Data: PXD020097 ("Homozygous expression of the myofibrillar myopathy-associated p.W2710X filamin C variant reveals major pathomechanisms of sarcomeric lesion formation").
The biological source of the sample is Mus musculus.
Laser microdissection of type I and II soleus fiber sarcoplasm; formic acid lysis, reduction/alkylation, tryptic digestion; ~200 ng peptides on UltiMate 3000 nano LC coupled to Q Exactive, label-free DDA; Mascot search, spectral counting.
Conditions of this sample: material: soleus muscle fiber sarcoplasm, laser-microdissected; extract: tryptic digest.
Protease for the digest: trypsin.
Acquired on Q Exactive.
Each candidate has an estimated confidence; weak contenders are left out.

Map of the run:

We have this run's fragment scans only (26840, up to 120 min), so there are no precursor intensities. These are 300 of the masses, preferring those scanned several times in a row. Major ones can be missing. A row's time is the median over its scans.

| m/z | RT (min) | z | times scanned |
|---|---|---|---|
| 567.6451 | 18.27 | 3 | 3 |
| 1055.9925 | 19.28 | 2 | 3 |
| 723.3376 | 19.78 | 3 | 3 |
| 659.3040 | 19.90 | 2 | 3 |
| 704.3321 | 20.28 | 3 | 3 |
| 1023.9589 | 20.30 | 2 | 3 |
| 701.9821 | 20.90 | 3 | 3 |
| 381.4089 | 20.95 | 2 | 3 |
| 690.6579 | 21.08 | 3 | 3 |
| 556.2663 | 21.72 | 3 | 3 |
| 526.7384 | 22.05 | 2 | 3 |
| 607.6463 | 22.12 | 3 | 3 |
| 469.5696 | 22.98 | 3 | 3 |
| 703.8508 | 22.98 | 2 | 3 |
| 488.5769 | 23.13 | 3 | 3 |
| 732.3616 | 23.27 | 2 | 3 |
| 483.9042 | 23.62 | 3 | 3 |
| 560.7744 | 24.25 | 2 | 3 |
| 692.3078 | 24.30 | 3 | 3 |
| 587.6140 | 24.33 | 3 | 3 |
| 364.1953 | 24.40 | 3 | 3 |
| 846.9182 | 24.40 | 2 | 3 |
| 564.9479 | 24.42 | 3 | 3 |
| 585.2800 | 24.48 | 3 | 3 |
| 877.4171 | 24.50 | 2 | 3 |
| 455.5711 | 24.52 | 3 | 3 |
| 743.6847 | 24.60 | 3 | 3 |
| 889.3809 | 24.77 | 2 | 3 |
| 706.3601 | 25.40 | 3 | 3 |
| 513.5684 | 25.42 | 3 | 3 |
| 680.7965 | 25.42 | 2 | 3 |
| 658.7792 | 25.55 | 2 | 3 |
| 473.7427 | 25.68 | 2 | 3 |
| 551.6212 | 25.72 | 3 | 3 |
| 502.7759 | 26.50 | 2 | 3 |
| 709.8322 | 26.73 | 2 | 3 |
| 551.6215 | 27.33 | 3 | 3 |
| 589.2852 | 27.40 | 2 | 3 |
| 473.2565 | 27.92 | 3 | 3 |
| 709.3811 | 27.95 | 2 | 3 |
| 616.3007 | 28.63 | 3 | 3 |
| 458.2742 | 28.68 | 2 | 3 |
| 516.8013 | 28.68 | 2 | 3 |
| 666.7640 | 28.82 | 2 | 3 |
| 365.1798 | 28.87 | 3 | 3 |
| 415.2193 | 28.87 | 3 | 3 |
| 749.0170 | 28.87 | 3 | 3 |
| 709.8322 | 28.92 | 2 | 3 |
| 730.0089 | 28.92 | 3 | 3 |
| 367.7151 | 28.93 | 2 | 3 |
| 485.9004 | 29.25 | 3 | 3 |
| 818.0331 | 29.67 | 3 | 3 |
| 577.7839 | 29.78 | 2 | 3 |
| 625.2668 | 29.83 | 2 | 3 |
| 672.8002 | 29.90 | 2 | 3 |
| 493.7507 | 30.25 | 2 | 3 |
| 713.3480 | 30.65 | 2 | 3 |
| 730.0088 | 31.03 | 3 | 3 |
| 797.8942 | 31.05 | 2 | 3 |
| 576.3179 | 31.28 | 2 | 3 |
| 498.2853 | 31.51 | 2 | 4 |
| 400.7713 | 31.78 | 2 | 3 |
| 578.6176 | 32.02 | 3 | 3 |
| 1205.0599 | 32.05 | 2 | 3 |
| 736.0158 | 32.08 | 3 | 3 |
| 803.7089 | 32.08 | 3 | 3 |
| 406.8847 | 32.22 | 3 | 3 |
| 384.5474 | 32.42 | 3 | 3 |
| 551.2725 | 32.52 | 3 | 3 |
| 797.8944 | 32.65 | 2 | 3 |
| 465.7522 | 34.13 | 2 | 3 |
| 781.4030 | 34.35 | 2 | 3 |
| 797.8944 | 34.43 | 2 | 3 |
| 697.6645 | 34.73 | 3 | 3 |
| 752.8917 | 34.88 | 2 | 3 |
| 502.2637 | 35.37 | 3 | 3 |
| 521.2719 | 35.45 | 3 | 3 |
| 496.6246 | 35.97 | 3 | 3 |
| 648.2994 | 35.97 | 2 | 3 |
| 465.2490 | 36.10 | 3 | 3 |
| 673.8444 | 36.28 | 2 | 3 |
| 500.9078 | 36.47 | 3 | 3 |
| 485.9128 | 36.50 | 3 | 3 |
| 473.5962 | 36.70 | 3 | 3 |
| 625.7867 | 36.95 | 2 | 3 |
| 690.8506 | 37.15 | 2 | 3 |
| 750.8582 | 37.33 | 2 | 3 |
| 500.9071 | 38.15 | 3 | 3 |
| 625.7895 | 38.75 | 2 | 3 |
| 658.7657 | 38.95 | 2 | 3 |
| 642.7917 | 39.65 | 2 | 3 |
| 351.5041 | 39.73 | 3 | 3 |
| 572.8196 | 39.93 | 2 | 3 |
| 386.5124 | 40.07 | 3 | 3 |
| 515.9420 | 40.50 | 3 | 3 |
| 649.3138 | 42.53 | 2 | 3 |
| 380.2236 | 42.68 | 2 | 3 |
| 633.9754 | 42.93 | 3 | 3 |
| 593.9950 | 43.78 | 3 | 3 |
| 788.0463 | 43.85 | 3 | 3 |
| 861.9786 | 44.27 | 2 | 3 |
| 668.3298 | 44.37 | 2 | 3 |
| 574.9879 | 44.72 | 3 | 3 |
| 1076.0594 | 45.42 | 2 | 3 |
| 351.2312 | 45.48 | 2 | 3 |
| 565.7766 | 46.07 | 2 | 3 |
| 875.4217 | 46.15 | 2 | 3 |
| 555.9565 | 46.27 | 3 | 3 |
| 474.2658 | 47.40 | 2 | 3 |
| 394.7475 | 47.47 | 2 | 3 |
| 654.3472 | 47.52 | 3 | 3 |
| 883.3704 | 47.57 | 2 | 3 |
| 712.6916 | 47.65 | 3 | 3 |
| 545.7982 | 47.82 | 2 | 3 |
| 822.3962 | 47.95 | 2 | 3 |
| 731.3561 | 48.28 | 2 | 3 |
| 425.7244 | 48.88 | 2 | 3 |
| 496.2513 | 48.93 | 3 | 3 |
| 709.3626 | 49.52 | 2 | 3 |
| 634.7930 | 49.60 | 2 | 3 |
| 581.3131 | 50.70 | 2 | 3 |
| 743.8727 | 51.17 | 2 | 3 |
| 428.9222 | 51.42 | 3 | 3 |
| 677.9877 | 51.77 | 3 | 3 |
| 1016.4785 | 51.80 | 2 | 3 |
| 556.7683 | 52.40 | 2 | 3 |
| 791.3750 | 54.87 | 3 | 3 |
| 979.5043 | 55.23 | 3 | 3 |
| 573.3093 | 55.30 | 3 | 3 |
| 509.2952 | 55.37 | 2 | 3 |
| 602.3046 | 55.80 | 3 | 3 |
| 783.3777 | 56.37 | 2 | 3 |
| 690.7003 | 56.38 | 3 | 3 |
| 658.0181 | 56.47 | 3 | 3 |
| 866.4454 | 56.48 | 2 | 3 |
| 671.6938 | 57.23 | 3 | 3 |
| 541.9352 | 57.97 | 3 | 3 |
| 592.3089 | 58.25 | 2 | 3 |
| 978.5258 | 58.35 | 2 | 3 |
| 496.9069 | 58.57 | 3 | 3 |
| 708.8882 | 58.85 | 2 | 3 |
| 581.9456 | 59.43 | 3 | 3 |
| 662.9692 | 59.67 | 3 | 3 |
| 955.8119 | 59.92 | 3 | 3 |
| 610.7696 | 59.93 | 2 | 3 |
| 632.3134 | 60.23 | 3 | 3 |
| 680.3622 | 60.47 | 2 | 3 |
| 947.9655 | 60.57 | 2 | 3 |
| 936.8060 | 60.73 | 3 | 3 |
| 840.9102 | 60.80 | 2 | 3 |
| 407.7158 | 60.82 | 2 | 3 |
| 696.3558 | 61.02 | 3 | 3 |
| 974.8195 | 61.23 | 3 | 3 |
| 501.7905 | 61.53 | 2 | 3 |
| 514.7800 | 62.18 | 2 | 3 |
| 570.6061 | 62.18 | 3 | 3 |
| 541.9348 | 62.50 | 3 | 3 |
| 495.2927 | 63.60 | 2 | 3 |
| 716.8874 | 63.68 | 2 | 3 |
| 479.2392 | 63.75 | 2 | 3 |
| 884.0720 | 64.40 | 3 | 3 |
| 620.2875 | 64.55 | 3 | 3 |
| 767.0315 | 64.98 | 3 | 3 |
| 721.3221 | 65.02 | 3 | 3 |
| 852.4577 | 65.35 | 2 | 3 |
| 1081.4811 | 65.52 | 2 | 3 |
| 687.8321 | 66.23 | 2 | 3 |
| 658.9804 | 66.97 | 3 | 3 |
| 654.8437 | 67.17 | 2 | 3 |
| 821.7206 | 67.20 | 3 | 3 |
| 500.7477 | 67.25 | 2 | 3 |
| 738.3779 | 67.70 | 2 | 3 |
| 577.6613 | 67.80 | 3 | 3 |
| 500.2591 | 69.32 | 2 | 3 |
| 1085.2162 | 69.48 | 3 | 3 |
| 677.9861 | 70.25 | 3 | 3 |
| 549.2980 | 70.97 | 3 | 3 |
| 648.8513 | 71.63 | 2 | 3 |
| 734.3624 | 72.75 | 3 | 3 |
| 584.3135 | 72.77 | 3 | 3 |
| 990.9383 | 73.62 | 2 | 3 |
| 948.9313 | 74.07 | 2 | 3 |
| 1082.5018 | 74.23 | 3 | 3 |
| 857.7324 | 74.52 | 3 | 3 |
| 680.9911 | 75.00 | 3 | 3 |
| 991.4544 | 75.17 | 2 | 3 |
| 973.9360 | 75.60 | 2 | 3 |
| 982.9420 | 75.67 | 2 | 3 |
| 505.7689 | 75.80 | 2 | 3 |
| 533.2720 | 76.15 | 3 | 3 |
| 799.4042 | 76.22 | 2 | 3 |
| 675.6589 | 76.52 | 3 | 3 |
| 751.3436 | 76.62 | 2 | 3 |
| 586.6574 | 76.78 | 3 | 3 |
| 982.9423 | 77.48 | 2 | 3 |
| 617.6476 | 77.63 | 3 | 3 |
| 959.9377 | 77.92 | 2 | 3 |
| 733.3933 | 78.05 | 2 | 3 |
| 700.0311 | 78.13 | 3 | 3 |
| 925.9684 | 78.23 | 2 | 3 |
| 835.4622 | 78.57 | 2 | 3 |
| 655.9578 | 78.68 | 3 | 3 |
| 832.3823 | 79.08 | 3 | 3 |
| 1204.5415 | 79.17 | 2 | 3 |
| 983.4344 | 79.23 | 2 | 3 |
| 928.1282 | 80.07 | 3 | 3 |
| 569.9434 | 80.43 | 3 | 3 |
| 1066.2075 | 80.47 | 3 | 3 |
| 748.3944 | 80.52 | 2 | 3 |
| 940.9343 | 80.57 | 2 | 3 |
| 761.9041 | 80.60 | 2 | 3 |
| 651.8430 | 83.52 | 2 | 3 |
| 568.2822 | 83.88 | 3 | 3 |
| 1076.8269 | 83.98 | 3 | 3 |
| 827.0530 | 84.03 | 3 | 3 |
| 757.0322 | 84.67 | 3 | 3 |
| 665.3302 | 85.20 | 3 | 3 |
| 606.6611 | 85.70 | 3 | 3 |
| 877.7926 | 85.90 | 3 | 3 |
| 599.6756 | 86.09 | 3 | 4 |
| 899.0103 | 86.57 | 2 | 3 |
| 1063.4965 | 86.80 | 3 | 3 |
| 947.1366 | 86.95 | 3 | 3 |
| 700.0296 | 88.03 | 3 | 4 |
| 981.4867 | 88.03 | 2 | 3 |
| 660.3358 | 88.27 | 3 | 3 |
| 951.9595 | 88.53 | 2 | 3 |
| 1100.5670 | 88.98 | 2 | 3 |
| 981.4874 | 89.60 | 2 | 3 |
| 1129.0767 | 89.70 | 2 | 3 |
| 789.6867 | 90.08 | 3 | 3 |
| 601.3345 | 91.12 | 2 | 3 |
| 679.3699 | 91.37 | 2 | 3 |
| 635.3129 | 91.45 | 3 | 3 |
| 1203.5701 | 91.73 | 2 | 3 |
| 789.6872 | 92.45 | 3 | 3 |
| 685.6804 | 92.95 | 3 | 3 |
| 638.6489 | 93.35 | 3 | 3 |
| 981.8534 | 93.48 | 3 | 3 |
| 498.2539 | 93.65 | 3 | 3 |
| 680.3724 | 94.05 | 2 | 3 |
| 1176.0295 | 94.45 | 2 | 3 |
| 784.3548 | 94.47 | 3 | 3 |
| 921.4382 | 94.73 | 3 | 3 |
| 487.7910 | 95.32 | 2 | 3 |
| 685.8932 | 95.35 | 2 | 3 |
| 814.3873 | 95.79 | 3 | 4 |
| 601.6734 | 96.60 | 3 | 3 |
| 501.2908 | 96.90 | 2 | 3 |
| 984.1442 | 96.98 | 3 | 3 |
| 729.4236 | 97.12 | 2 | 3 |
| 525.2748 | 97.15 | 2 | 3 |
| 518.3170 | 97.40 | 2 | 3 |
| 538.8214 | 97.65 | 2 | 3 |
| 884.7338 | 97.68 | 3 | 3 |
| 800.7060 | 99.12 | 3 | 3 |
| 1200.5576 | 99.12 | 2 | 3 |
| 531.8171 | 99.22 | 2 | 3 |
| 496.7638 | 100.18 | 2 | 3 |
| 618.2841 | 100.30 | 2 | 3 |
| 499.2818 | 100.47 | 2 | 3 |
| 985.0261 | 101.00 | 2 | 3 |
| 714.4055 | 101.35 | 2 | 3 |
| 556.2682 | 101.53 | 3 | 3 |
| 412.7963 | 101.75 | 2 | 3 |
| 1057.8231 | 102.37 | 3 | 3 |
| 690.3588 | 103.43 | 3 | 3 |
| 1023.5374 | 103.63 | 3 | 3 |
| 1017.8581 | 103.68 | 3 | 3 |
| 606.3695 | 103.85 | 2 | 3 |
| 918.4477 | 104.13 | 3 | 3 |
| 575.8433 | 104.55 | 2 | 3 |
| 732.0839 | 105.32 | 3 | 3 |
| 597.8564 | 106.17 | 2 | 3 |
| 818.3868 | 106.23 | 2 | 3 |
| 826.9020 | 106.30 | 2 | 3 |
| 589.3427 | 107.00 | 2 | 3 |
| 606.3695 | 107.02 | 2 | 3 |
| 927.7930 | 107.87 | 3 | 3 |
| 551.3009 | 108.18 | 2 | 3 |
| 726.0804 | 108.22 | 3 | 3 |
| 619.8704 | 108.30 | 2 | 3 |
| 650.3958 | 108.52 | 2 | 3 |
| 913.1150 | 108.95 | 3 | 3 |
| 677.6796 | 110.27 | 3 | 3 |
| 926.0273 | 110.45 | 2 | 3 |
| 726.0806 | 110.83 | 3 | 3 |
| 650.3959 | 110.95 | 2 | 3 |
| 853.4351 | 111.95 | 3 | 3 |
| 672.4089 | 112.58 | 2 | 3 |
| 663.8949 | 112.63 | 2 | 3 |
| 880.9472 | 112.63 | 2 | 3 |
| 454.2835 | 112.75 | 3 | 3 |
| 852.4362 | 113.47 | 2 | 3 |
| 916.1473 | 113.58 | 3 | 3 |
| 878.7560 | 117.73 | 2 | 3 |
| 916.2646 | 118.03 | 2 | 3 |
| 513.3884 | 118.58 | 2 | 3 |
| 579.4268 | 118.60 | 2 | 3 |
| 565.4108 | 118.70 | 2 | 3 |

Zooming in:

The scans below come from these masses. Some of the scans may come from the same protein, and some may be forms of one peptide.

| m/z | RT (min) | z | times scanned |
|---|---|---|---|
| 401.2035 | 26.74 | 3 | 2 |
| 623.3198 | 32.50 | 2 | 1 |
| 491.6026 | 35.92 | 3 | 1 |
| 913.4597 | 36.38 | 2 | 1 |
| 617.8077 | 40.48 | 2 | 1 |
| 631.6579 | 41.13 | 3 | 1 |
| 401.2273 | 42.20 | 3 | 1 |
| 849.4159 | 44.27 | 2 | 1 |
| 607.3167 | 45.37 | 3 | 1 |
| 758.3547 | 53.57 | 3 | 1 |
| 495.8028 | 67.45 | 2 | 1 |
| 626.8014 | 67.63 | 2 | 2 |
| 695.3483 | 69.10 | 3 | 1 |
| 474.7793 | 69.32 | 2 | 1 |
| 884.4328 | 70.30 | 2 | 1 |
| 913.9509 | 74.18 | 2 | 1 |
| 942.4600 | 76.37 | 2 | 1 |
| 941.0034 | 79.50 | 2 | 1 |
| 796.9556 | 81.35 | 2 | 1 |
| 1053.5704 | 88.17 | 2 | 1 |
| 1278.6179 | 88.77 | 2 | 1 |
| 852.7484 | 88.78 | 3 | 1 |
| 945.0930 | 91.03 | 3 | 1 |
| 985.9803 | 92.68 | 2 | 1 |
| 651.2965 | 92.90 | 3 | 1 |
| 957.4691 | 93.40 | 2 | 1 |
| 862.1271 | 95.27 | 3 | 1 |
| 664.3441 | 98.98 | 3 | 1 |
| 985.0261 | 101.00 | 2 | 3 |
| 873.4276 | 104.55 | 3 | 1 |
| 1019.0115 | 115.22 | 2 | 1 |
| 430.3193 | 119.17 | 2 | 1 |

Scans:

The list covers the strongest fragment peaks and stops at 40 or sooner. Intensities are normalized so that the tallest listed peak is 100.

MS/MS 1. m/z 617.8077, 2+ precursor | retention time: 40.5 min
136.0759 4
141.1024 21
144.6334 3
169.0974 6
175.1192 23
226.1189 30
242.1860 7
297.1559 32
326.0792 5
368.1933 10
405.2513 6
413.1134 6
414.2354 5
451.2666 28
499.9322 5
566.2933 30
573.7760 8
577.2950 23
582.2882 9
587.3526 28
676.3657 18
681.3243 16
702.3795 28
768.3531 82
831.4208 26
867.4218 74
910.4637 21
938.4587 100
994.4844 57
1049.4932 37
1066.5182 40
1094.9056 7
Explained peaks: 175.1192 y1+, 451.2666 y3+, 566.2933 y4+, 681.3243 y5+, 768.3531 y6+, 867.4218 y7+, 938.4587 y8+, 1066.5182 y9+, 582.2882 y10++, 169.0974 b2+, 297.1559 b3+, 368.1933 b4+, 1049.4932 y9-NH3+, 573.7760 y10-NH3++, 141.1024 a2+, 226.1189 internal PQ, 136.0759 Imm-Y
First choice: APQAVSDDYIR
Probability: 0.99
Not ruled out: -
Protein: Myopalladin (Mypn, Q5DTJ9)

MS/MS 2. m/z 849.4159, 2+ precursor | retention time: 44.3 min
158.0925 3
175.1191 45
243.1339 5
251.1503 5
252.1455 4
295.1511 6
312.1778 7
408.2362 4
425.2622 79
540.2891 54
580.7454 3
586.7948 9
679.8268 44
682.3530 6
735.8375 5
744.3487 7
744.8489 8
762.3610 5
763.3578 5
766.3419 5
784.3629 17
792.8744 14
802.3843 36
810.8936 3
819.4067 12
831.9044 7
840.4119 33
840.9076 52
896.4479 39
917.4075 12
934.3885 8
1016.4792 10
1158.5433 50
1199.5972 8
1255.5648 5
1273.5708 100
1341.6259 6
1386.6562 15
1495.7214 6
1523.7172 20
Explained peaks: 175.1191 y1+, 312.1778 y2+, 425.2622 y3+, 540.2891 y4+, 802.3843 y6+, 917.4075 y7+, 1016.4792 y8+, 586.7948 y9++, 679.8268 y11++, 744.3487 y12++, 792.8744 y13++, 682.3530 b6+, 896.4479 b8+, 1158.5433 b10+, 1273.5708 b11+, 1386.6562 b12+, 1523.7172 b13+, 762.3610 b13++, 158.0925 y1-NH3+, 295.1511 y2-NH3+, 408.2362 y3-NH3+, 1341.6259 y11-NH3+, 735.8375 y12-NH3++, 1255.5648 b11-H2O+, 1495.7214 a13+, 840.4119 prec-H2O++, 840.9076 prec-NH3++, 251.1503 internal IH, 744.8489 y12++ isotope
First choice: IPEGERVDFDDIHR
Probability: 0.99
Not ruled out: -
Protein: Troponin T, slow skeletal muscle (Tnnt1, O88346)

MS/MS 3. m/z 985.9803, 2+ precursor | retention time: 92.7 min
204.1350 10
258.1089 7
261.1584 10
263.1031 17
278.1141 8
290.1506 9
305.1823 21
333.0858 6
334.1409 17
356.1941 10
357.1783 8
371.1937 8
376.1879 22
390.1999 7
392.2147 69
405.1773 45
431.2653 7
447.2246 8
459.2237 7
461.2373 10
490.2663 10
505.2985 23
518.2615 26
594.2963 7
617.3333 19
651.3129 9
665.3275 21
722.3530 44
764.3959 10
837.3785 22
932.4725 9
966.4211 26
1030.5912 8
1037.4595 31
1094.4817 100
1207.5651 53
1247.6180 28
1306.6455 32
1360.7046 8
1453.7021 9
Explained peaks: none
First choice: unidentified

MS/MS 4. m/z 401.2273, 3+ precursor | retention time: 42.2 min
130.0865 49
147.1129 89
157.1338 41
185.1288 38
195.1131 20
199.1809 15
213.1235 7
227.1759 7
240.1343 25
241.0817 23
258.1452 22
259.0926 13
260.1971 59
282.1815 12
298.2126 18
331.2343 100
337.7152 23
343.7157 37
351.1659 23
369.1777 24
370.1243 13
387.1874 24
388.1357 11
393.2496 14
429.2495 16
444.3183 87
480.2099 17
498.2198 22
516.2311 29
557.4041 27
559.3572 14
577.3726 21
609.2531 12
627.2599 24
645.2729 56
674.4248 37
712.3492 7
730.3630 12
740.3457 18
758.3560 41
Explained peaks: 147.1129 y1+, 260.1971 y2+, 331.2343 y3+, 444.3183 y4+, 557.4041 y5+, 258.1452 b2+, 387.1874 b3+, 516.2311 b4+, 645.2729 b5+, 758.3560 b6+, 130.0865 y1-NH3+, 240.1343 b2-H2O+, 369.1777 b3-H2O+, 498.2198 b4-H2O+, 627.2599 b5-H2O+, 740.3457 b6-H2O+, 730.3630 a6+, 157.1338 internal IA-CO, 185.1288 internal IA, 199.1809 internal LI-CO, 227.1759 internal LI, 241.0817 internal EE-H2O, 259.0926 internal EE, 298.2126 internal LIA, 370.1243 internal EEE-H2O, 388.1357 internal EEE
First choice: KEEEELIALK
Probability: 0.95
Not ruled out: -
Protein: Troponin T, slow skeletal muscle (Tnnt1, O88346) (or a close relative)

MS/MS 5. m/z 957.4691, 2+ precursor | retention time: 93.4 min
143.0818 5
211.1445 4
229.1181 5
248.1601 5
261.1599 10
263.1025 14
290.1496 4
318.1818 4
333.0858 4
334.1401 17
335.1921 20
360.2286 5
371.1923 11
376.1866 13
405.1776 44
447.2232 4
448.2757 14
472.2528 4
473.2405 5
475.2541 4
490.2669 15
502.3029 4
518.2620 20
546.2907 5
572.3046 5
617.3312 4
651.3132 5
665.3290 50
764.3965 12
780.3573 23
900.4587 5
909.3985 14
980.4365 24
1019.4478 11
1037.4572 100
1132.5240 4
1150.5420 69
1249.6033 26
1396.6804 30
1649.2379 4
Explained peaks: 248.1601 y2+, 335.1921 y3+, 448.2757 y4+, 780.3573 y7+, 909.3985 y8+, 980.4365 y9+, 1037.4572 y10+, 1150.5420 y11+, 1396.6804 y13+, 143.0818 b2+, 290.1496 b3+, 405.1776 b4+, 518.2620 b5+, 665.3290 b6+, 764.3965 b7+, 1249.6033 b12+, 1019.4478 y10-H2O+, 1132.5240 y11-H2O+, 490.2669 a5+, 229.1181 internal DI, 261.1599 internal IF, 263.1025 internal FD, 333.0858 internal DGC(+57.02), 334.1401 internal AFD, 360.2286 internal IFV, 371.1923 internal LGAE, 376.1866 internal FDI, 447.2232 internal AFDI, 475.2541 internal DIFV
First choice: AAFDIFVLGAEDGC(+57.02)ISTK
Probability: 0.99
Not ruled out: -
Protein: Troponin C, slow skeletal and cardiac muscles (Tnnc1, P19123)

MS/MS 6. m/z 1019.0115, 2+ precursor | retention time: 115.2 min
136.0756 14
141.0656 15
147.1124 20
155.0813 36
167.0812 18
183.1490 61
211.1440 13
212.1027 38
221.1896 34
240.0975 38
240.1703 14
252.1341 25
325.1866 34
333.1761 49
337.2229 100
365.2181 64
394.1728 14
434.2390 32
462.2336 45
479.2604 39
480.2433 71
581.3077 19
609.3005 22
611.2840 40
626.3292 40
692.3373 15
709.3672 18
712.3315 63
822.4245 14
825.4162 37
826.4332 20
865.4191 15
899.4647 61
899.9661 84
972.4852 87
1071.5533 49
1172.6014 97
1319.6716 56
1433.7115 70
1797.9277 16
Explained peaks: none
First choice: not identified

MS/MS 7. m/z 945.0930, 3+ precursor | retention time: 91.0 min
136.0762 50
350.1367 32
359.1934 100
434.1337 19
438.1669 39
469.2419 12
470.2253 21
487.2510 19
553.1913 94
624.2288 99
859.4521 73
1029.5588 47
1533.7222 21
Explained peaks: 359.1934 y3+, 487.2510 y4+, 859.4521 y8+, 1029.5588 y10+, 1533.7222 y14+, 469.2419 y4-H2O+, 470.2253 y4-NH3+, 438.1669 b3-NH3+, 553.1913 b4-NH3+, 624.2288 b5-NH3+, 350.1367 internal YDA, 434.1337 internal C(+57.02)SGE, 136.0762 Imm-Y
First choice: QYYDAIC(+57.02)SGEIC(+57.02)NTEGISSVVQPDK
Probability: 0.60
Not ruled out: -
Protein: Tropomodulin-4 (Tmod4, Q9JLH8), if the peptide is right

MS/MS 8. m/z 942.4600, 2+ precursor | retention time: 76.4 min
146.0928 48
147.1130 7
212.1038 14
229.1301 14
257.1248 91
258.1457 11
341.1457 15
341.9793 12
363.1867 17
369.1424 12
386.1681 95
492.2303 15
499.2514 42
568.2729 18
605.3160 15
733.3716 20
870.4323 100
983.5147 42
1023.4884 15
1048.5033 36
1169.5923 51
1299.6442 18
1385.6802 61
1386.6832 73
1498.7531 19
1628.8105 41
Explained peaks: 147.1130 y1+, 363.1867 y3+, 492.2303 y4+, 605.3160 y5+, 733.3716 y6+, 870.4323 y7+, 983.5147 y8+, 1169.5923 y9+, 1385.6802 y11+, 1498.7531 y12+, 257.1248 b2+, 386.1681 b3+, 499.2514 b4+, 258.1457 y2-H2O+, 369.1424 b3-NH3+, 568.2729 b5-H2O+, 229.1301 a2+, 1386.6832 y11+ isotope
First choice: (+57.02)-AQELSEWIHQLESEK
Probability: 0.75
Not ruled out: -
Protein: Troponin T, slow skeletal muscle (Tnnt1, O88346), if the peptide is right

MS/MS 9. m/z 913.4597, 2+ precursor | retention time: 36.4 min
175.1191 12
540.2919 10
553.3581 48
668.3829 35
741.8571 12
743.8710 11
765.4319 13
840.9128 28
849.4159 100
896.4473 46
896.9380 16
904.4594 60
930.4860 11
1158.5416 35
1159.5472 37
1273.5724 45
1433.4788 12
Compared with scan 2, the neutral mass is about 128.09 Da heavier. Shared peaks include scan 2's b8+, b10+ and b11+. Shifted by that mass, divided by the ion's charge: scan 2's y3+ to 553.3581 (y4+ here), y4+ to 668.3829 (y5+ here), y6+ to 930.4860 (y7+ here), y11++ to 743.8710 (y12++ here).
Explained peaks: 553.3581 y4+, 668.3829 y5+, 930.4860 y7+, 743.8710 y12++, 896.4473 b8+, 1158.5416 b10+, 1273.5724 b11+, 904.4594 prec-H2O++, 1159.5472 b10+ isotope
First choice: IPEGERVDFDDIHRK
Probability: 0.90
Not ruled out: -
Protein: Troponin T, slow skeletal muscle (Tnnt1, O88346)

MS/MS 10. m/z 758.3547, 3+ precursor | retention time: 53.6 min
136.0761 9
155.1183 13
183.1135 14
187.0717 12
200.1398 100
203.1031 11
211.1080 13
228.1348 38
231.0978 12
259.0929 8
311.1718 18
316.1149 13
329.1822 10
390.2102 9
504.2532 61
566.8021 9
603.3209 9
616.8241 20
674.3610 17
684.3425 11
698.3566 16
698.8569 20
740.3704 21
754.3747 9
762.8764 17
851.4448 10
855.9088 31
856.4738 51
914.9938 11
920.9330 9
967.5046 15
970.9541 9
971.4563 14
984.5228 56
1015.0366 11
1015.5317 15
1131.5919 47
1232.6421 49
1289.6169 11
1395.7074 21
Explained peaks: none
First choice: unassigned

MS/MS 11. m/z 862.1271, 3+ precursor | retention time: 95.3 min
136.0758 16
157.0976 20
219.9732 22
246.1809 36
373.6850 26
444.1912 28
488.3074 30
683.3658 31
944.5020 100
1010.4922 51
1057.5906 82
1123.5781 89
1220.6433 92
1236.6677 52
Explained peaks: 246.1809 y2+, 488.3074 y4+, 944.5020 y8+, 1057.5906 y9+, 1220.6433 y10+, 1010.4922 b10+, 1123.5781 b11+, 1236.6677 b12+, 157.0976 a2+, 136.0758 Imm-Y
First choice: SPTGPLDRDALLQYLEQQALEVK
Probability: 0.90
Not ruled out: -
Protein: Tropomodulin-4 (Tmod4, Q9JLH8)

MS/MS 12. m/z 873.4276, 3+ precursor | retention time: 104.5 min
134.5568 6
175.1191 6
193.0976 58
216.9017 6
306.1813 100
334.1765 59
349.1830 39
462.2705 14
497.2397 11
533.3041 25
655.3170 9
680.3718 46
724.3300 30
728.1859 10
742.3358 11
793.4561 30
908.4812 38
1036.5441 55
Explained peaks: 175.1191 y1+, 349.1830 y3+, 462.2705 y4+, 533.3041 y5+, 680.3718 y6+, 793.4561 y7+, 908.4812 y8+, 1036.5441 y9+, 334.1765 b2+, 497.2397 b3+, 742.3358 b6+, 724.3300 b6-H2O+, 193.0976 a1+, 306.1813 a2+
First choice: (+57.02)-YLYSASIDLNDGNVQDIFALSSR
Probability: 0.70
Not ruled out: -
Protein: Kelch-like protein 41 (Klhl41, A2AUC9), if the peptide is right

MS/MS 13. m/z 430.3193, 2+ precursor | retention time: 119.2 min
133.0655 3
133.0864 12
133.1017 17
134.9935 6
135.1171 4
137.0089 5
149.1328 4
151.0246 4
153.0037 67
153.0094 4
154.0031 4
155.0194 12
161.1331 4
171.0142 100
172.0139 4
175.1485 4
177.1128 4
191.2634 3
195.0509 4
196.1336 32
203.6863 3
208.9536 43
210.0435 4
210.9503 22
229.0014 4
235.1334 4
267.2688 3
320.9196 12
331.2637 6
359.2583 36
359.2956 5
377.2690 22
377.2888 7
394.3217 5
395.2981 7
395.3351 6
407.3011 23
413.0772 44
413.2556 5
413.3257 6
Explained peaks: none
First choice: unidentified

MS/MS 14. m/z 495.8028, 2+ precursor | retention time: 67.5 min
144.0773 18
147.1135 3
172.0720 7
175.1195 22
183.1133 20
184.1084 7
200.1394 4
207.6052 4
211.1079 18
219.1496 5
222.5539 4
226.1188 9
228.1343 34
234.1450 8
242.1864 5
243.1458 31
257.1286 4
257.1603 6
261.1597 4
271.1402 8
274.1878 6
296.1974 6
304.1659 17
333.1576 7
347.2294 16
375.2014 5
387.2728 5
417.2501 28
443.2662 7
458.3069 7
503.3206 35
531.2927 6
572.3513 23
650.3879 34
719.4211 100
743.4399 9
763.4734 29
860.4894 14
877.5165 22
Explained peaks: 147.1135 y1+, 234.1450 y2+, 347.2294 y3+, 503.3206 y4+, 650.3879 y5+, 763.4734 y6+, 877.5165 y7+, 228.1343 b2+, 860.4894 y7-NH3+, 211.1079 b2-NH3+, 200.1394 a2+, 375.2014 internal NLF, 417.2501 internal LFK(+27.99), 531.2927 internal NLFK(+27.99)
First choice: LNLFK(+27.99)LSK
Probability: 0.90
Not ruled out: -
Protein: Kelch-like protein 41 (Klhl41, A2AUC9)

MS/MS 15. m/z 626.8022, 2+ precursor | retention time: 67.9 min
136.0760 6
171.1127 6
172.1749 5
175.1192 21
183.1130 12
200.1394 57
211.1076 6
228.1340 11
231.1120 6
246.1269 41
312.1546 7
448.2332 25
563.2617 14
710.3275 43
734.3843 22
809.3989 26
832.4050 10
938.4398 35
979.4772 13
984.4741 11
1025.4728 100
Explained peaks: 175.1192 y1+, 448.2332 y3+, 563.2617 y4+, 710.3275 y5+, 809.3989 y6+, 938.4398 y7+, 1025.4728 y8+, 228.1340 b2+, 211.1076 b2-NH3+, 200.1394 a2+
First choice: NLSEVFDC(+57.02)IR
Probability: 0.99
Not ruled out: -
Protein: Kelch-like protein 41 (Klhl41, A2AUC9)

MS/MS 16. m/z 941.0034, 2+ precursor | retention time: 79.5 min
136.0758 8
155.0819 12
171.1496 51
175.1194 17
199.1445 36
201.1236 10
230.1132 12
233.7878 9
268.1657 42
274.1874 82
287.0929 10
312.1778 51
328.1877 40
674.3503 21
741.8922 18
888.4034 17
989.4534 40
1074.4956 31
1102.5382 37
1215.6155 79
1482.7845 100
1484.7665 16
Explained peaks: 175.1194 y1+, 274.1874 y2+, 674.3503 y6+, 989.4534 y9+, 1102.5382 y10+, 1215.6155 y11+, 1482.7845 y14+, 741.8922 y14++, 199.1445 b2+, 328.1877 b3+, 171.1496 a2+, 155.0819 internal PG, 268.1657 internal PGI
First choice: VVEAPGIIIEADEVGDVR
Probability: 0.99
Not ruled out: -
Protein: Xin actin-binding repeat-containing protein 2 (Xirp2, Q4U4S6)

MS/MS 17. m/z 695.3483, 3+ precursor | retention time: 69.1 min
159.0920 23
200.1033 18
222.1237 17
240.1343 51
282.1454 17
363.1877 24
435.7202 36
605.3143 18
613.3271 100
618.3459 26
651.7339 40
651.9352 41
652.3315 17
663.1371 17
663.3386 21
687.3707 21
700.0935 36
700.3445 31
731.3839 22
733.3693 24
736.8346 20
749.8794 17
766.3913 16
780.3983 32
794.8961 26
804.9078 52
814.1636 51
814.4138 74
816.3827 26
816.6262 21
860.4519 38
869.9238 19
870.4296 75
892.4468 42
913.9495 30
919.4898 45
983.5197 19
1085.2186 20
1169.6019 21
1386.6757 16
Explained peaks: 363.1877 y3+, 605.3143 y5+, 733.3693 y6+, 870.4296 y7+, 435.7202 y7++, 983.5197 y8+, 1169.6019 y9+, 749.8794 y12++, 814.4138 y13++, 913.9495 y15++, 652.3315 y16+++, 869.9238 y14-NH3++, 240.1343 b2-H2O+, 159.0920 Imm-W
First choice: EKAQELSEWIHQLESEK
Probability: 0.99
Not ruled out: -
Protein: Troponin T, slow skeletal muscle (Tnnt1, O88346)

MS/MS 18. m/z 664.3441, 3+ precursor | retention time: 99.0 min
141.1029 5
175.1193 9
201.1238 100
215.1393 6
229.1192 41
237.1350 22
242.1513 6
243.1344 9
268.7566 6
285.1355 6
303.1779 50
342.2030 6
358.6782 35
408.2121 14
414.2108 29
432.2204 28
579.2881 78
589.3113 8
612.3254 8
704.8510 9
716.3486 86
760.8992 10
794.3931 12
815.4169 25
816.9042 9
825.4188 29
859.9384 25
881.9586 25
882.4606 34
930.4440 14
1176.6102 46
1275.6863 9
Explained peaks: 175.1193 y1+, 303.1779 y2+, 432.2204 y3+, 579.2881 y4+, 716.3486 y5+, 358.6782 y5++, 815.4169 y6+, 408.2121 y6++, 930.4440 y7+, 825.4188 y13++, 881.9586 y14++, 229.1192 b2+, 342.2030 b3+, 1176.6102 b10+, 1275.6863 b11+, 414.2108 y3-H2O+, 816.9042 y13-NH3++, 201.1238 a2+, 215.1393 internal TL, 237.1350 internal VH, 242.1513 internal LQ, 285.1355 internal HF, 882.4606 y14++ isotope
First choice: DLLELQTLIDVHFEQR and a sodium ion in place of a proton (+21.982 Da), position not fixed by the fragments
Probability: 0.90
Not ruled out: -
Protein: Troponin T, slow skeletal muscle (Tnnt1, O88346)

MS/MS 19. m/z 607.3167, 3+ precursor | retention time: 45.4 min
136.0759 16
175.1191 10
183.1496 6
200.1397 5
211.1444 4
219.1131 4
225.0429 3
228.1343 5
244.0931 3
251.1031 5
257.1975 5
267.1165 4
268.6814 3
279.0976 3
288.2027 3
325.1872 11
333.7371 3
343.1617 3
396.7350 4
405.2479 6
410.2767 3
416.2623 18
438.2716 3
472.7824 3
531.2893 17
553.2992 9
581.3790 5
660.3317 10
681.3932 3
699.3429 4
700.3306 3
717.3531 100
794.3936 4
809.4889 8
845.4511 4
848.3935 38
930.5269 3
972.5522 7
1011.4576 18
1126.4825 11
Explained peaks: 175.1191 y1+, 288.2027 y2+, 416.2623 y3+, 531.2893 y4+, 660.3317 y5+, 717.3531 y6+, 848.3935 y7+, 1011.4576 y8+, 1126.4825 y9+, 257.1975 b2+, 581.3790 b5+, 809.4889 b7+, 405.2479 b7++, 972.5522 b8+, 699.3429 y6-H2O+, 700.3306 y6-NH3+, 396.7350 b7-NH3++, 183.1496 internal PL-CO, 200.1397 internal LN-CO, 211.1444 internal PL, 228.1343 internal LN, 244.0931 internal DQ, 251.1031 internal DY-CO, 279.0976 internal DY, 325.1872 internal PLN, 343.1617 internal NID, 438.2716 internal PLNI, 553.2992 internal PLNID, 136.0759 Imm-Y
First choice: KKPLNIDYMGEDQLR
Probability: 0.99
Not ruled out: -
Protein: Troponin T, slow skeletal muscle (Tnnt1, O88346)

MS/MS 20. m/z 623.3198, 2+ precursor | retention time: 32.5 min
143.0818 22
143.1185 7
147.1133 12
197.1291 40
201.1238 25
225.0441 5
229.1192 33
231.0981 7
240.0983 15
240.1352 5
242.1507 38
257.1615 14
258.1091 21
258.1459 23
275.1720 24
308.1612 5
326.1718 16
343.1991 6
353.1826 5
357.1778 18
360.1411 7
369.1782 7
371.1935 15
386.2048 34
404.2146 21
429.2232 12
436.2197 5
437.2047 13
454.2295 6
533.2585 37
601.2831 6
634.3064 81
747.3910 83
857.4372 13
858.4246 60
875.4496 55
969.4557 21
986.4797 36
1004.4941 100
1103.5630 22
Explained peaks: 147.1133 y1+, 275.1720 y2+, 404.2146 y3+, 533.2585 y4+, 634.3064 y5+, 747.3910 y6+, 875.4496 y7+, 1004.4941 y8+, 1103.5630 y9+, 143.0818 b2+, 242.1507 b3+, 371.1935 b4+, 257.1615 y2-H2O+, 258.1459 y2-NH3+, 386.2048 y3-H2O+, 857.4372 y7-H2O+, 858.4246 y7-NH3+, 429.2232 y7-H2O++, 986.4797 y8-H2O+, 353.1826 b4-H2O+, 343.1991 a4+, 201.1238 internal VE-CO, 229.1192 internal VE, 231.0981 internal TE, 240.0983 internal EQ-H2O, 258.1091 internal EQ, 357.1778 internal VEQ, 360.1411 internal TEE
First choice: AAVEQLTEEQK
Probability: 0.99
Not ruled out: -
Protein: Troponin C, slow skeletal and cardiac muscles (Tnnc1, P19123)

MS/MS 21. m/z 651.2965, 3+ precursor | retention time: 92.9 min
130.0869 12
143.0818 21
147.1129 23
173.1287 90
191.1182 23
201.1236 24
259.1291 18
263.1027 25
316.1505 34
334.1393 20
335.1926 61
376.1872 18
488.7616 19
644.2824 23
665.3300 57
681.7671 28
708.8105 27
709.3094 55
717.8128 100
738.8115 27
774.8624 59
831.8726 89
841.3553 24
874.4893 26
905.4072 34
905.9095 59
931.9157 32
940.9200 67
Explained peaks: 147.1129 y1+, 335.1926 y3+, 644.2824 y12++, 717.8128 y13++, 831.8726 y15++, 905.4072 y16++, 940.9200 y17++, 143.0818 b2+, 665.3300 b6+, 130.0869 y1-NH3+, 708.8105 y13-H2O++, 709.3094 y13-NH3++, 931.9157 y17-H2O++, 173.1287 internal IS-CO, 201.1236 internal IS, 263.1027 internal FD, 334.1393 internal AFD, 376.1872 internal FDI, 905.9095 y16++ isotope
First choice: AAFDIFVLGAEDGC(+57.02)ISTK and a calcium ion in place of two protons (+37.947 Da), position not fixed by the fragments
Probability: 0.40
Not ruled out: -
Protein: Troponin C, slow skeletal and cardiac muscles (Tnnc1, P19123), if the peptide is right

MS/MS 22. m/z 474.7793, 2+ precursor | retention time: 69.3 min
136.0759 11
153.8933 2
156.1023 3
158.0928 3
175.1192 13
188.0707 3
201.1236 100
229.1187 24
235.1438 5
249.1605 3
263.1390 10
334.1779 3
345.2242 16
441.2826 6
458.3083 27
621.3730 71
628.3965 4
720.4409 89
Explained peaks: 175.1192 y1+, 345.2242 y3+, 458.3083 y4+, 621.3730 y5+, 720.4409 y6+, 229.1187 b2+, 158.0928 y1-NH3+, 441.2826 y4-NH3+, 201.1236 a2+, 235.1438 internal VY-CO, 263.1390 internal VY, 334.1779 internal YIG, 136.0759 Imm-Y
First choice: DIVYIGLR
Probability: 0.99
Not ruled out: -
Protein: Arginase-1 (Arg1, Q61176)

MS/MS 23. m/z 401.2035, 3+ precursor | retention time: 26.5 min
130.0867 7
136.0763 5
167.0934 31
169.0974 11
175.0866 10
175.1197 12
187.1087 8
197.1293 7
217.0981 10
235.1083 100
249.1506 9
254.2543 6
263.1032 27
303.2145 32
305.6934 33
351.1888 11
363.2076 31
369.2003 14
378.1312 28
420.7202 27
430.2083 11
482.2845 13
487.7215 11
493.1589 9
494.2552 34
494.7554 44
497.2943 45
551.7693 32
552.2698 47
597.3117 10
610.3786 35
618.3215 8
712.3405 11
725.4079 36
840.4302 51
Explained peaks: 303.2145 y2+, 497.2943 y3+, 249.1506 y3++, 610.3786 y4+, 305.6934 y4++, 725.4079 y5+, 363.2076 y5++, 840.4302 y6+, 420.7202 y6++, 494.2552 y7++, 551.7693 y8++, 130.0867 y1-NH3+, 187.1087 a2+, 235.1083 internal DF-CO, 263.1032 internal DF, 351.1888 internal H(+57.02)R, 378.1312 internal DFD, 493.1589 internal DFDD
First choice: VDFDDIH(+57.02)RK
Probability: 0.90
Not ruled out: -
Protein: Troponin T, slow skeletal muscle (Tnnt1, O88346) (or a close relative)

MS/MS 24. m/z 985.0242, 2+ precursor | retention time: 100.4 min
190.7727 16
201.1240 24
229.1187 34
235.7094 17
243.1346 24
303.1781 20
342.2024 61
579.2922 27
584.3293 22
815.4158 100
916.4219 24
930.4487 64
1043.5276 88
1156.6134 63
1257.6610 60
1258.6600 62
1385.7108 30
Relative to scan 18, the neutral mass is about 21.98 Da lighter. Shared peaks include scan 18's b2+, b3+, y2+, y4+, y6+ and y7+.
Explained peaks: 303.1781 y2+, 579.2922 y4+, 815.4158 y6+, 930.4487 y7+, 1043.5276 y8+, 1156.6134 y9+, 1257.6610 y10+, 1385.7108 y11+, 229.1187 b2+, 342.2024 b3+, 584.3293 b5+, 201.1240 a2+, 243.1346 internal LE, 1258.6600 y10+ isotope
First choice: DLLELQTLIDVHFEQR
Probability: 0.99
Not ruled out: -
Protein: Troponin T, slow skeletal muscle (Tnnt1, O88346)

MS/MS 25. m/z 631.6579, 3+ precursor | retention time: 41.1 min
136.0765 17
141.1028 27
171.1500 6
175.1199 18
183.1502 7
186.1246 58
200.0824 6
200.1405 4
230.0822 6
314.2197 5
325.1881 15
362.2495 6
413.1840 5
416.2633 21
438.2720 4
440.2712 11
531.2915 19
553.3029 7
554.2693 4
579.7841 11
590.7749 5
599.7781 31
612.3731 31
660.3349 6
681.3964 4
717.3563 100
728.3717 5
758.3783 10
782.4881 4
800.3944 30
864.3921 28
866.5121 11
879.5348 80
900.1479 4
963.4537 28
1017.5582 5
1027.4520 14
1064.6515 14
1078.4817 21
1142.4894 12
Against scan 19, the neutral mass is about 73.02 Da heavier. The peaks in common include that scan's y1+, y3+, y4+, y5+ and y6+.
Explained peaks: 175.1199 y1+, 416.2633 y3+, 531.2915 y4+, 660.3349 y5+, 717.3563 y6+, 864.3921 y7+, 1027.4520 y8+, 1142.4894 y9+, 186.1246 b1+, 314.2197 b2+, 866.5121 b7+, 800.3944 y7-CH4SO+, 963.4537 y8-CH4SO+, 1078.4817 y9-CH4SO+, 325.1881 internal PLN, 438.2720 internal PLNI, 553.3029 internal PLNID, 136.0765 Imm-Y
First choice: (+57.02)-KKPLNIDYM(+15.99)GEDQLR
Probability: 0.80
Not ruled out: K(+57.02)KPLNIDYM(+15.99)GEDQLR (confidence 0.10)
These differ only in where the modification sits.
Protein: Troponin T, slow skeletal muscle (Tnnt1, O88346)

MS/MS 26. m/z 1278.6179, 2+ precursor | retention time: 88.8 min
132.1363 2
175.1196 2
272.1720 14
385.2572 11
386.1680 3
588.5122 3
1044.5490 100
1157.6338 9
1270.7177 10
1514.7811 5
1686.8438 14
Explained peaks: 175.1196 y1+, 272.1720 y2+, 385.2572 y3+, 1044.5490 y9+, 1157.6338 y10+, 1270.7177 y11+, 1514.7811 y13+, 1686.8438 y15+, 386.1680 b5+
First choice: AGAGEVNGDVGDEDLLPGYLNDIPR
Probability: 0.90
Not ruled out: -
Protein: Kelch-like protein 41 (Klhl41, A2AUC9)

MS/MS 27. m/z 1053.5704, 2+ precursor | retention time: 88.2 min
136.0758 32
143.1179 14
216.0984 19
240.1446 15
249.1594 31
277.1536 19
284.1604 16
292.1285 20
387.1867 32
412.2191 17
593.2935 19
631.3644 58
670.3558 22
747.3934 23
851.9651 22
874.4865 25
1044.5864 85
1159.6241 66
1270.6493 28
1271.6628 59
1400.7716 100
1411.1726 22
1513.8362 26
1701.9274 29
Explained peaks: 631.3644 y5+, 874.4865 y7+, 1044.5864 y9+, 1159.6241 y10+, 1400.7716 y12+, 1513.8362 y13+, 277.1536 b2+, 593.2935 b5+, 1701.9274 b15+, 387.1867 y3-H2O+, 1270.6493 y11-NH3+, 249.1594 a2+, 216.0984 internal QS, 292.1285 internal YQ, 136.0758 Imm-Y
First choice: LYQSTLLQDGLKDLLEEK
Probability: 0.90
Not ruled out: -
Protein: Kelch-like protein 41 (Klhl41, A2AUC9)

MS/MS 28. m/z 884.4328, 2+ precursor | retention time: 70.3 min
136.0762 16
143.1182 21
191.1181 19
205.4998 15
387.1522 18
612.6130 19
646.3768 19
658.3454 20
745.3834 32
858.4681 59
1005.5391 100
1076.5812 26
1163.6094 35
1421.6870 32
Explained peaks: 658.3454 y6+, 745.3834 y7+, 858.4681 y8+, 1005.5391 y9+, 1076.5812 y10+, 1163.6094 y11+, 1421.6870 y13+, 191.1181 a2+, 387.1522 internal QEE
First choice: AFQEESAFLSETVGPR
Probability: 0.90
Not ruled out: -
Protein: a variant or close relative of Xin actin-binding repeat-containing protein 2 (Xirp2, Q4U4S6)

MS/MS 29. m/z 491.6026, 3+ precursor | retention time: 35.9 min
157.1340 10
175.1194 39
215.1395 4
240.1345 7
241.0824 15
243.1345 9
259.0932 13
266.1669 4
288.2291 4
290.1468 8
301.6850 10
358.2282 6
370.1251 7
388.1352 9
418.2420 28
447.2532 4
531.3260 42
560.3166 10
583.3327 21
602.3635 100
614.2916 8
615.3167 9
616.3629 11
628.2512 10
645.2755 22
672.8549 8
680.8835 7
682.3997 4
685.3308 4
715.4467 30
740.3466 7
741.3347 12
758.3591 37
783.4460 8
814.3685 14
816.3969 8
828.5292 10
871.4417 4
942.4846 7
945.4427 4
Against scan 4, this peptide measures about 271.13 Da heavier. The peaks in common include that scan's b5+ and b6+. Shifted by that mass: scan 4's y1+ to 418.2420 (y3+ here), y2+ to 531.3260 (y4+ here), y3+ to 602.3635 (y5+ here), y4+ to 715.4467 (y6+ here), y5+ to 828.5292 (y7+ here).
Explained peaks: 175.1194 y1+, 290.1468 y2+, 418.2420 y3+, 531.3260 y4+, 266.1669 y4++, 602.3635 y5+, 301.6850 y5++, 715.4467 y6+, 358.2282 y6++, 828.5292 y7+, 672.8549 y11++, 645.2755 b5+, 758.3591 b6+, 871.4417 b7+, 942.4846 b8+, 240.1345 b2-H2O+, 628.2512 b5-NH3+, 740.3466 b6-H2O+, 741.3347 b6-NH3+, 583.3327 b10-H2O++, 215.1395 internal EL-CO, 241.0824 internal EE-H2O, 243.1345 internal EL, 259.0932 internal EE, 370.1251 internal EEE-H2O, 388.1352 internal EEE
First choice: KEEEELIALKDR
Probability: 0.99
Not ruled out: -
Protein: Troponin T, slow skeletal muscle (Tnnt1, O88346)

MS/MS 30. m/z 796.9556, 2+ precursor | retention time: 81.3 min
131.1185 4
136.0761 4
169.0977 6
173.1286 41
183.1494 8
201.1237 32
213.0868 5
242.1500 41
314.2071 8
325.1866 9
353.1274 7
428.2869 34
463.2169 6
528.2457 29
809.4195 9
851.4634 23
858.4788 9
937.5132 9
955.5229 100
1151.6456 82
Explained peaks: 428.2869 y4+, 858.4788 y8+, 955.5229 y9+, 1151.6456 y11+, 201.1237 b2+, 314.2071 b3+, 937.5132 y9-H2O+, 173.1286 a2+, 169.0977 internal PA, 242.1500 internal LQ, 325.1866 internal QPV, 528.2457 internal PGPFE
First choice: SLLQPVPGPFEPAIK
Probability: 0.90
Not ruled out: -
Protein: Xin actin-binding repeat-containing protein 2 (Xirp2, Q4U4S6)

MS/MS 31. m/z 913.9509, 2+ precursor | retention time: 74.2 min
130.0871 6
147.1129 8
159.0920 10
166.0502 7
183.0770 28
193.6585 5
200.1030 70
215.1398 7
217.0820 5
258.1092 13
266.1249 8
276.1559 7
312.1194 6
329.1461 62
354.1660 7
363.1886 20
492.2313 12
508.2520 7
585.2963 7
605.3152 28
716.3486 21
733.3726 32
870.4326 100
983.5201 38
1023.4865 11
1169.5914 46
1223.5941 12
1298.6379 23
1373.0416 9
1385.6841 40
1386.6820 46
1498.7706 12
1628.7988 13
Against scan 17, this peptide measures about 257.14 Da lighter. The peaks in common include scan 17's y3+, y5+, y6+, y7+, y8+ and y9+.
Explained peaks: 147.1129 y1+, 276.1559 y2+, 363.1886 y3+, 492.2313 y4+, 605.3152 y5+, 733.3726 y6+, 870.4326 y7+, 983.5201 y8+, 1169.5914 y9+, 585.2963 y9++, 1298.6379 y10+, 1385.6841 y11+, 200.1030 b2+, 329.1461 b3+, 130.0871 y1-NH3+, 716.3486 y6-NH3+, 183.0770 b2-NH3+, 312.1194 b3-NH3+, 217.0820 internal SE, 258.1092 internal QE, 266.1249 internal HQ, 508.2520 internal HQLE, 159.0920 Imm-W, 1386.6820 y11+ isotope
First choice: AQELSEWIHQLESEK
Probability: 0.99
Not ruled out: -
Protein: Troponin T, slow skeletal muscle (Tnnt1, O88346)

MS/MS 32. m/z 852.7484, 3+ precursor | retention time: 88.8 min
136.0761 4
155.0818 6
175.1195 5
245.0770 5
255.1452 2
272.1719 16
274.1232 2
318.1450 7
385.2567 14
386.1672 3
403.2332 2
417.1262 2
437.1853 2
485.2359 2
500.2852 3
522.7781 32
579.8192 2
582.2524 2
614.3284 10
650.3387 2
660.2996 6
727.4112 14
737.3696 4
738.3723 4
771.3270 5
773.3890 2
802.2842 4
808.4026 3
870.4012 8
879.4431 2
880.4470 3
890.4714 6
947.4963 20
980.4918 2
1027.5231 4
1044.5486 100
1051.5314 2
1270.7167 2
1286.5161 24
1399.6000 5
The same neutral mass as scan 26, at another charge and at about the same time. Shared peaks include that scan's b5+, y1+, y2+, y3+, y9+ and y11+.
Explained peaks: 175.1195 y1+, 272.1719 y2+, 385.2567 y3+, 500.2852 y4+, 614.3284 y5+, 727.4112 y6+, 890.4714 y7+, 947.4963 y8+, 1044.5486 y9+, 522.7781 y9++, 1270.7167 y11+, 386.1672 b5+, 485.2359 b6+, 771.3270 b9+, 870.4012 b10+, 1286.5161 b14+, 1399.6000 b15+, 255.1452 y2-NH3+, 1027.5231 y9-NH3+, 582.2524 b7-NH3+, 155.0818 internal PG, 245.0770 internal DE, 318.1450 internal PGY, 417.1262 internal GDED, 660.2996 internal PGYLND, 136.0761 Imm-Y
First choice: AGAGEVNGDVGDEDLLPGYLNDIPR
Probability: 0.99
Not ruled out: -
Protein: Kelch-like protein 41 (Klhl41, A2AUC9)

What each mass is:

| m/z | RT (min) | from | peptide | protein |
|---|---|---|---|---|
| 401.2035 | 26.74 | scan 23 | VDFDDIH(+57.02)RK | Tnnt1 (or a close relative) |
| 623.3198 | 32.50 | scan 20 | AAVEQLTEEQK | Tnnc1 |
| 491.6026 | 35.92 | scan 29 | KEEEELIALKDR | Tnnt1 |
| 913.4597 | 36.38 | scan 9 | IPEGERVDFDDIHRK | Tnnt1 |
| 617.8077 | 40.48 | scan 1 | APQAVSDDYIR | Mypn |
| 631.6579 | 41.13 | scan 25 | (+57.02)-KKPLNIDYM(+15.99)GEDQLR (site uncertain) | Tnnt1 |
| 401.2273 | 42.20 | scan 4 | KEEEELIALK | Tnnt1 (or a close relative) |
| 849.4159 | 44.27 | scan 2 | IPEGERVDFDDIHR | Tnnt1 |
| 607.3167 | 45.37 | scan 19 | KKPLNIDYMGEDQLR | Tnnt1 |
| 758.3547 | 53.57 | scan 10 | no label | - |
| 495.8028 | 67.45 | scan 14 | LNLFK(+27.99)LSK | Klhl41 |
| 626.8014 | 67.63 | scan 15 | NLSEVFDC(+57.02)IR | Klhl41 |
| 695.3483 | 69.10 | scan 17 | EKAQELSEWIHQLESEK | Tnnt1 |
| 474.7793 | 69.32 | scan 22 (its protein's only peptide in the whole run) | DIVYIGLR | Arg1 (rests on one peptide) |
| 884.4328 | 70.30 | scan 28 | AFQEESAFLSETVGPR | a variant or close relative of Xirp2 |
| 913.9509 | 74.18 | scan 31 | AQELSEWIHQLESEK | Tnnt1 |
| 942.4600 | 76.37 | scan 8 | (+57.02)-AQELSEWIHQLESEK (uncertain) | Tnnt1, if the peptide is right |
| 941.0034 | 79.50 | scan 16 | VVEAPGIIIEADEVGDVR | Xirp2 |
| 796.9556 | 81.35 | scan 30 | SLLQPVPGPFEPAIK | Xirp2 |
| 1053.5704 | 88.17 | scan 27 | LYQSTLLQDGLKDLLEEK | Klhl41 |
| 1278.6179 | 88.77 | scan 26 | AGAGEVNGDVGDEDLLPGYLNDIPR | Klhl41 |
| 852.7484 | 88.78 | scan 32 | AGAGEVNGDVGDEDLLPGYLNDIPR | Klhl41 |
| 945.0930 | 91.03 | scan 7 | QYYDAIC(+57.02)SGEIC(+57.02)NTEGISSVVQPDK (uncertain) | Tmod4, if the peptide is right |
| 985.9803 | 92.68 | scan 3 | no label | - |
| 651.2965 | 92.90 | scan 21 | AAFDIFVLGAEDGC(+57.02)ISTK plus a calcium ion in place of two protons (+37.947 Da), site not determined (only a guess) | Tnnc1, if the peptide is right |
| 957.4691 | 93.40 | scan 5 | AAFDIFVLGAEDGC(+57.02)ISTK | Tnnc1 |
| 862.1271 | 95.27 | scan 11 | SPTGPLDRDALLQYLEQQALEVK | Tmod4 |
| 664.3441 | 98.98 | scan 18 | DLLELQTLIDVHFEQR, carrying a sodium ion in place of a proton (+21.982 Da) at an undetermined site | Tnnt1 |
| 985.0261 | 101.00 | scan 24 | DLLELQTLIDVHFEQR | Tnnt1 |
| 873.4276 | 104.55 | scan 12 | (+57.02)-YLYSASIDLNDGNVQDIFALSSR (uncertain) | Klhl41, if the peptide is right |
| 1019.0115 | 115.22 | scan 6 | no label | - |
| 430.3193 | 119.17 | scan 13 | no label | - |

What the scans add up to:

- Scans 2, 4, 9, 17, 18, 19, 23, 24, 25, 29 and 31: 9 peptides of Troponin T, slow skeletal muscle (Tnnt1, O88346). These scans cover residues 55-69, 74-89, 91-102 and 190-221 of its 262 residues. 2 of the peptides could also come from a close relative. Scan 8 may belong here too.
- Scans 5 and 20: 2 peptides of Troponin C, slow skeletal and cardiac muscles (Tnnc1, P19123). These scans cover residues 7-17 and 22-39 of its 161 residues. Scan 21 may belong here too.
- Scans 14, 15, 26, 27 and 32: 4 peptides of Kelch-like protein 41 (Klhl41, A2AUC9). These scans cover residues 13-30, 214-223, 273-297 and 598-605 of its 606 residues. Scan 12 may belong here too.
- Scans 16, 28 and 30: 3 peptides of Xin actin-binding repeat-containing protein 2 (Xirp2, Q4U4S6) or of its close relatives.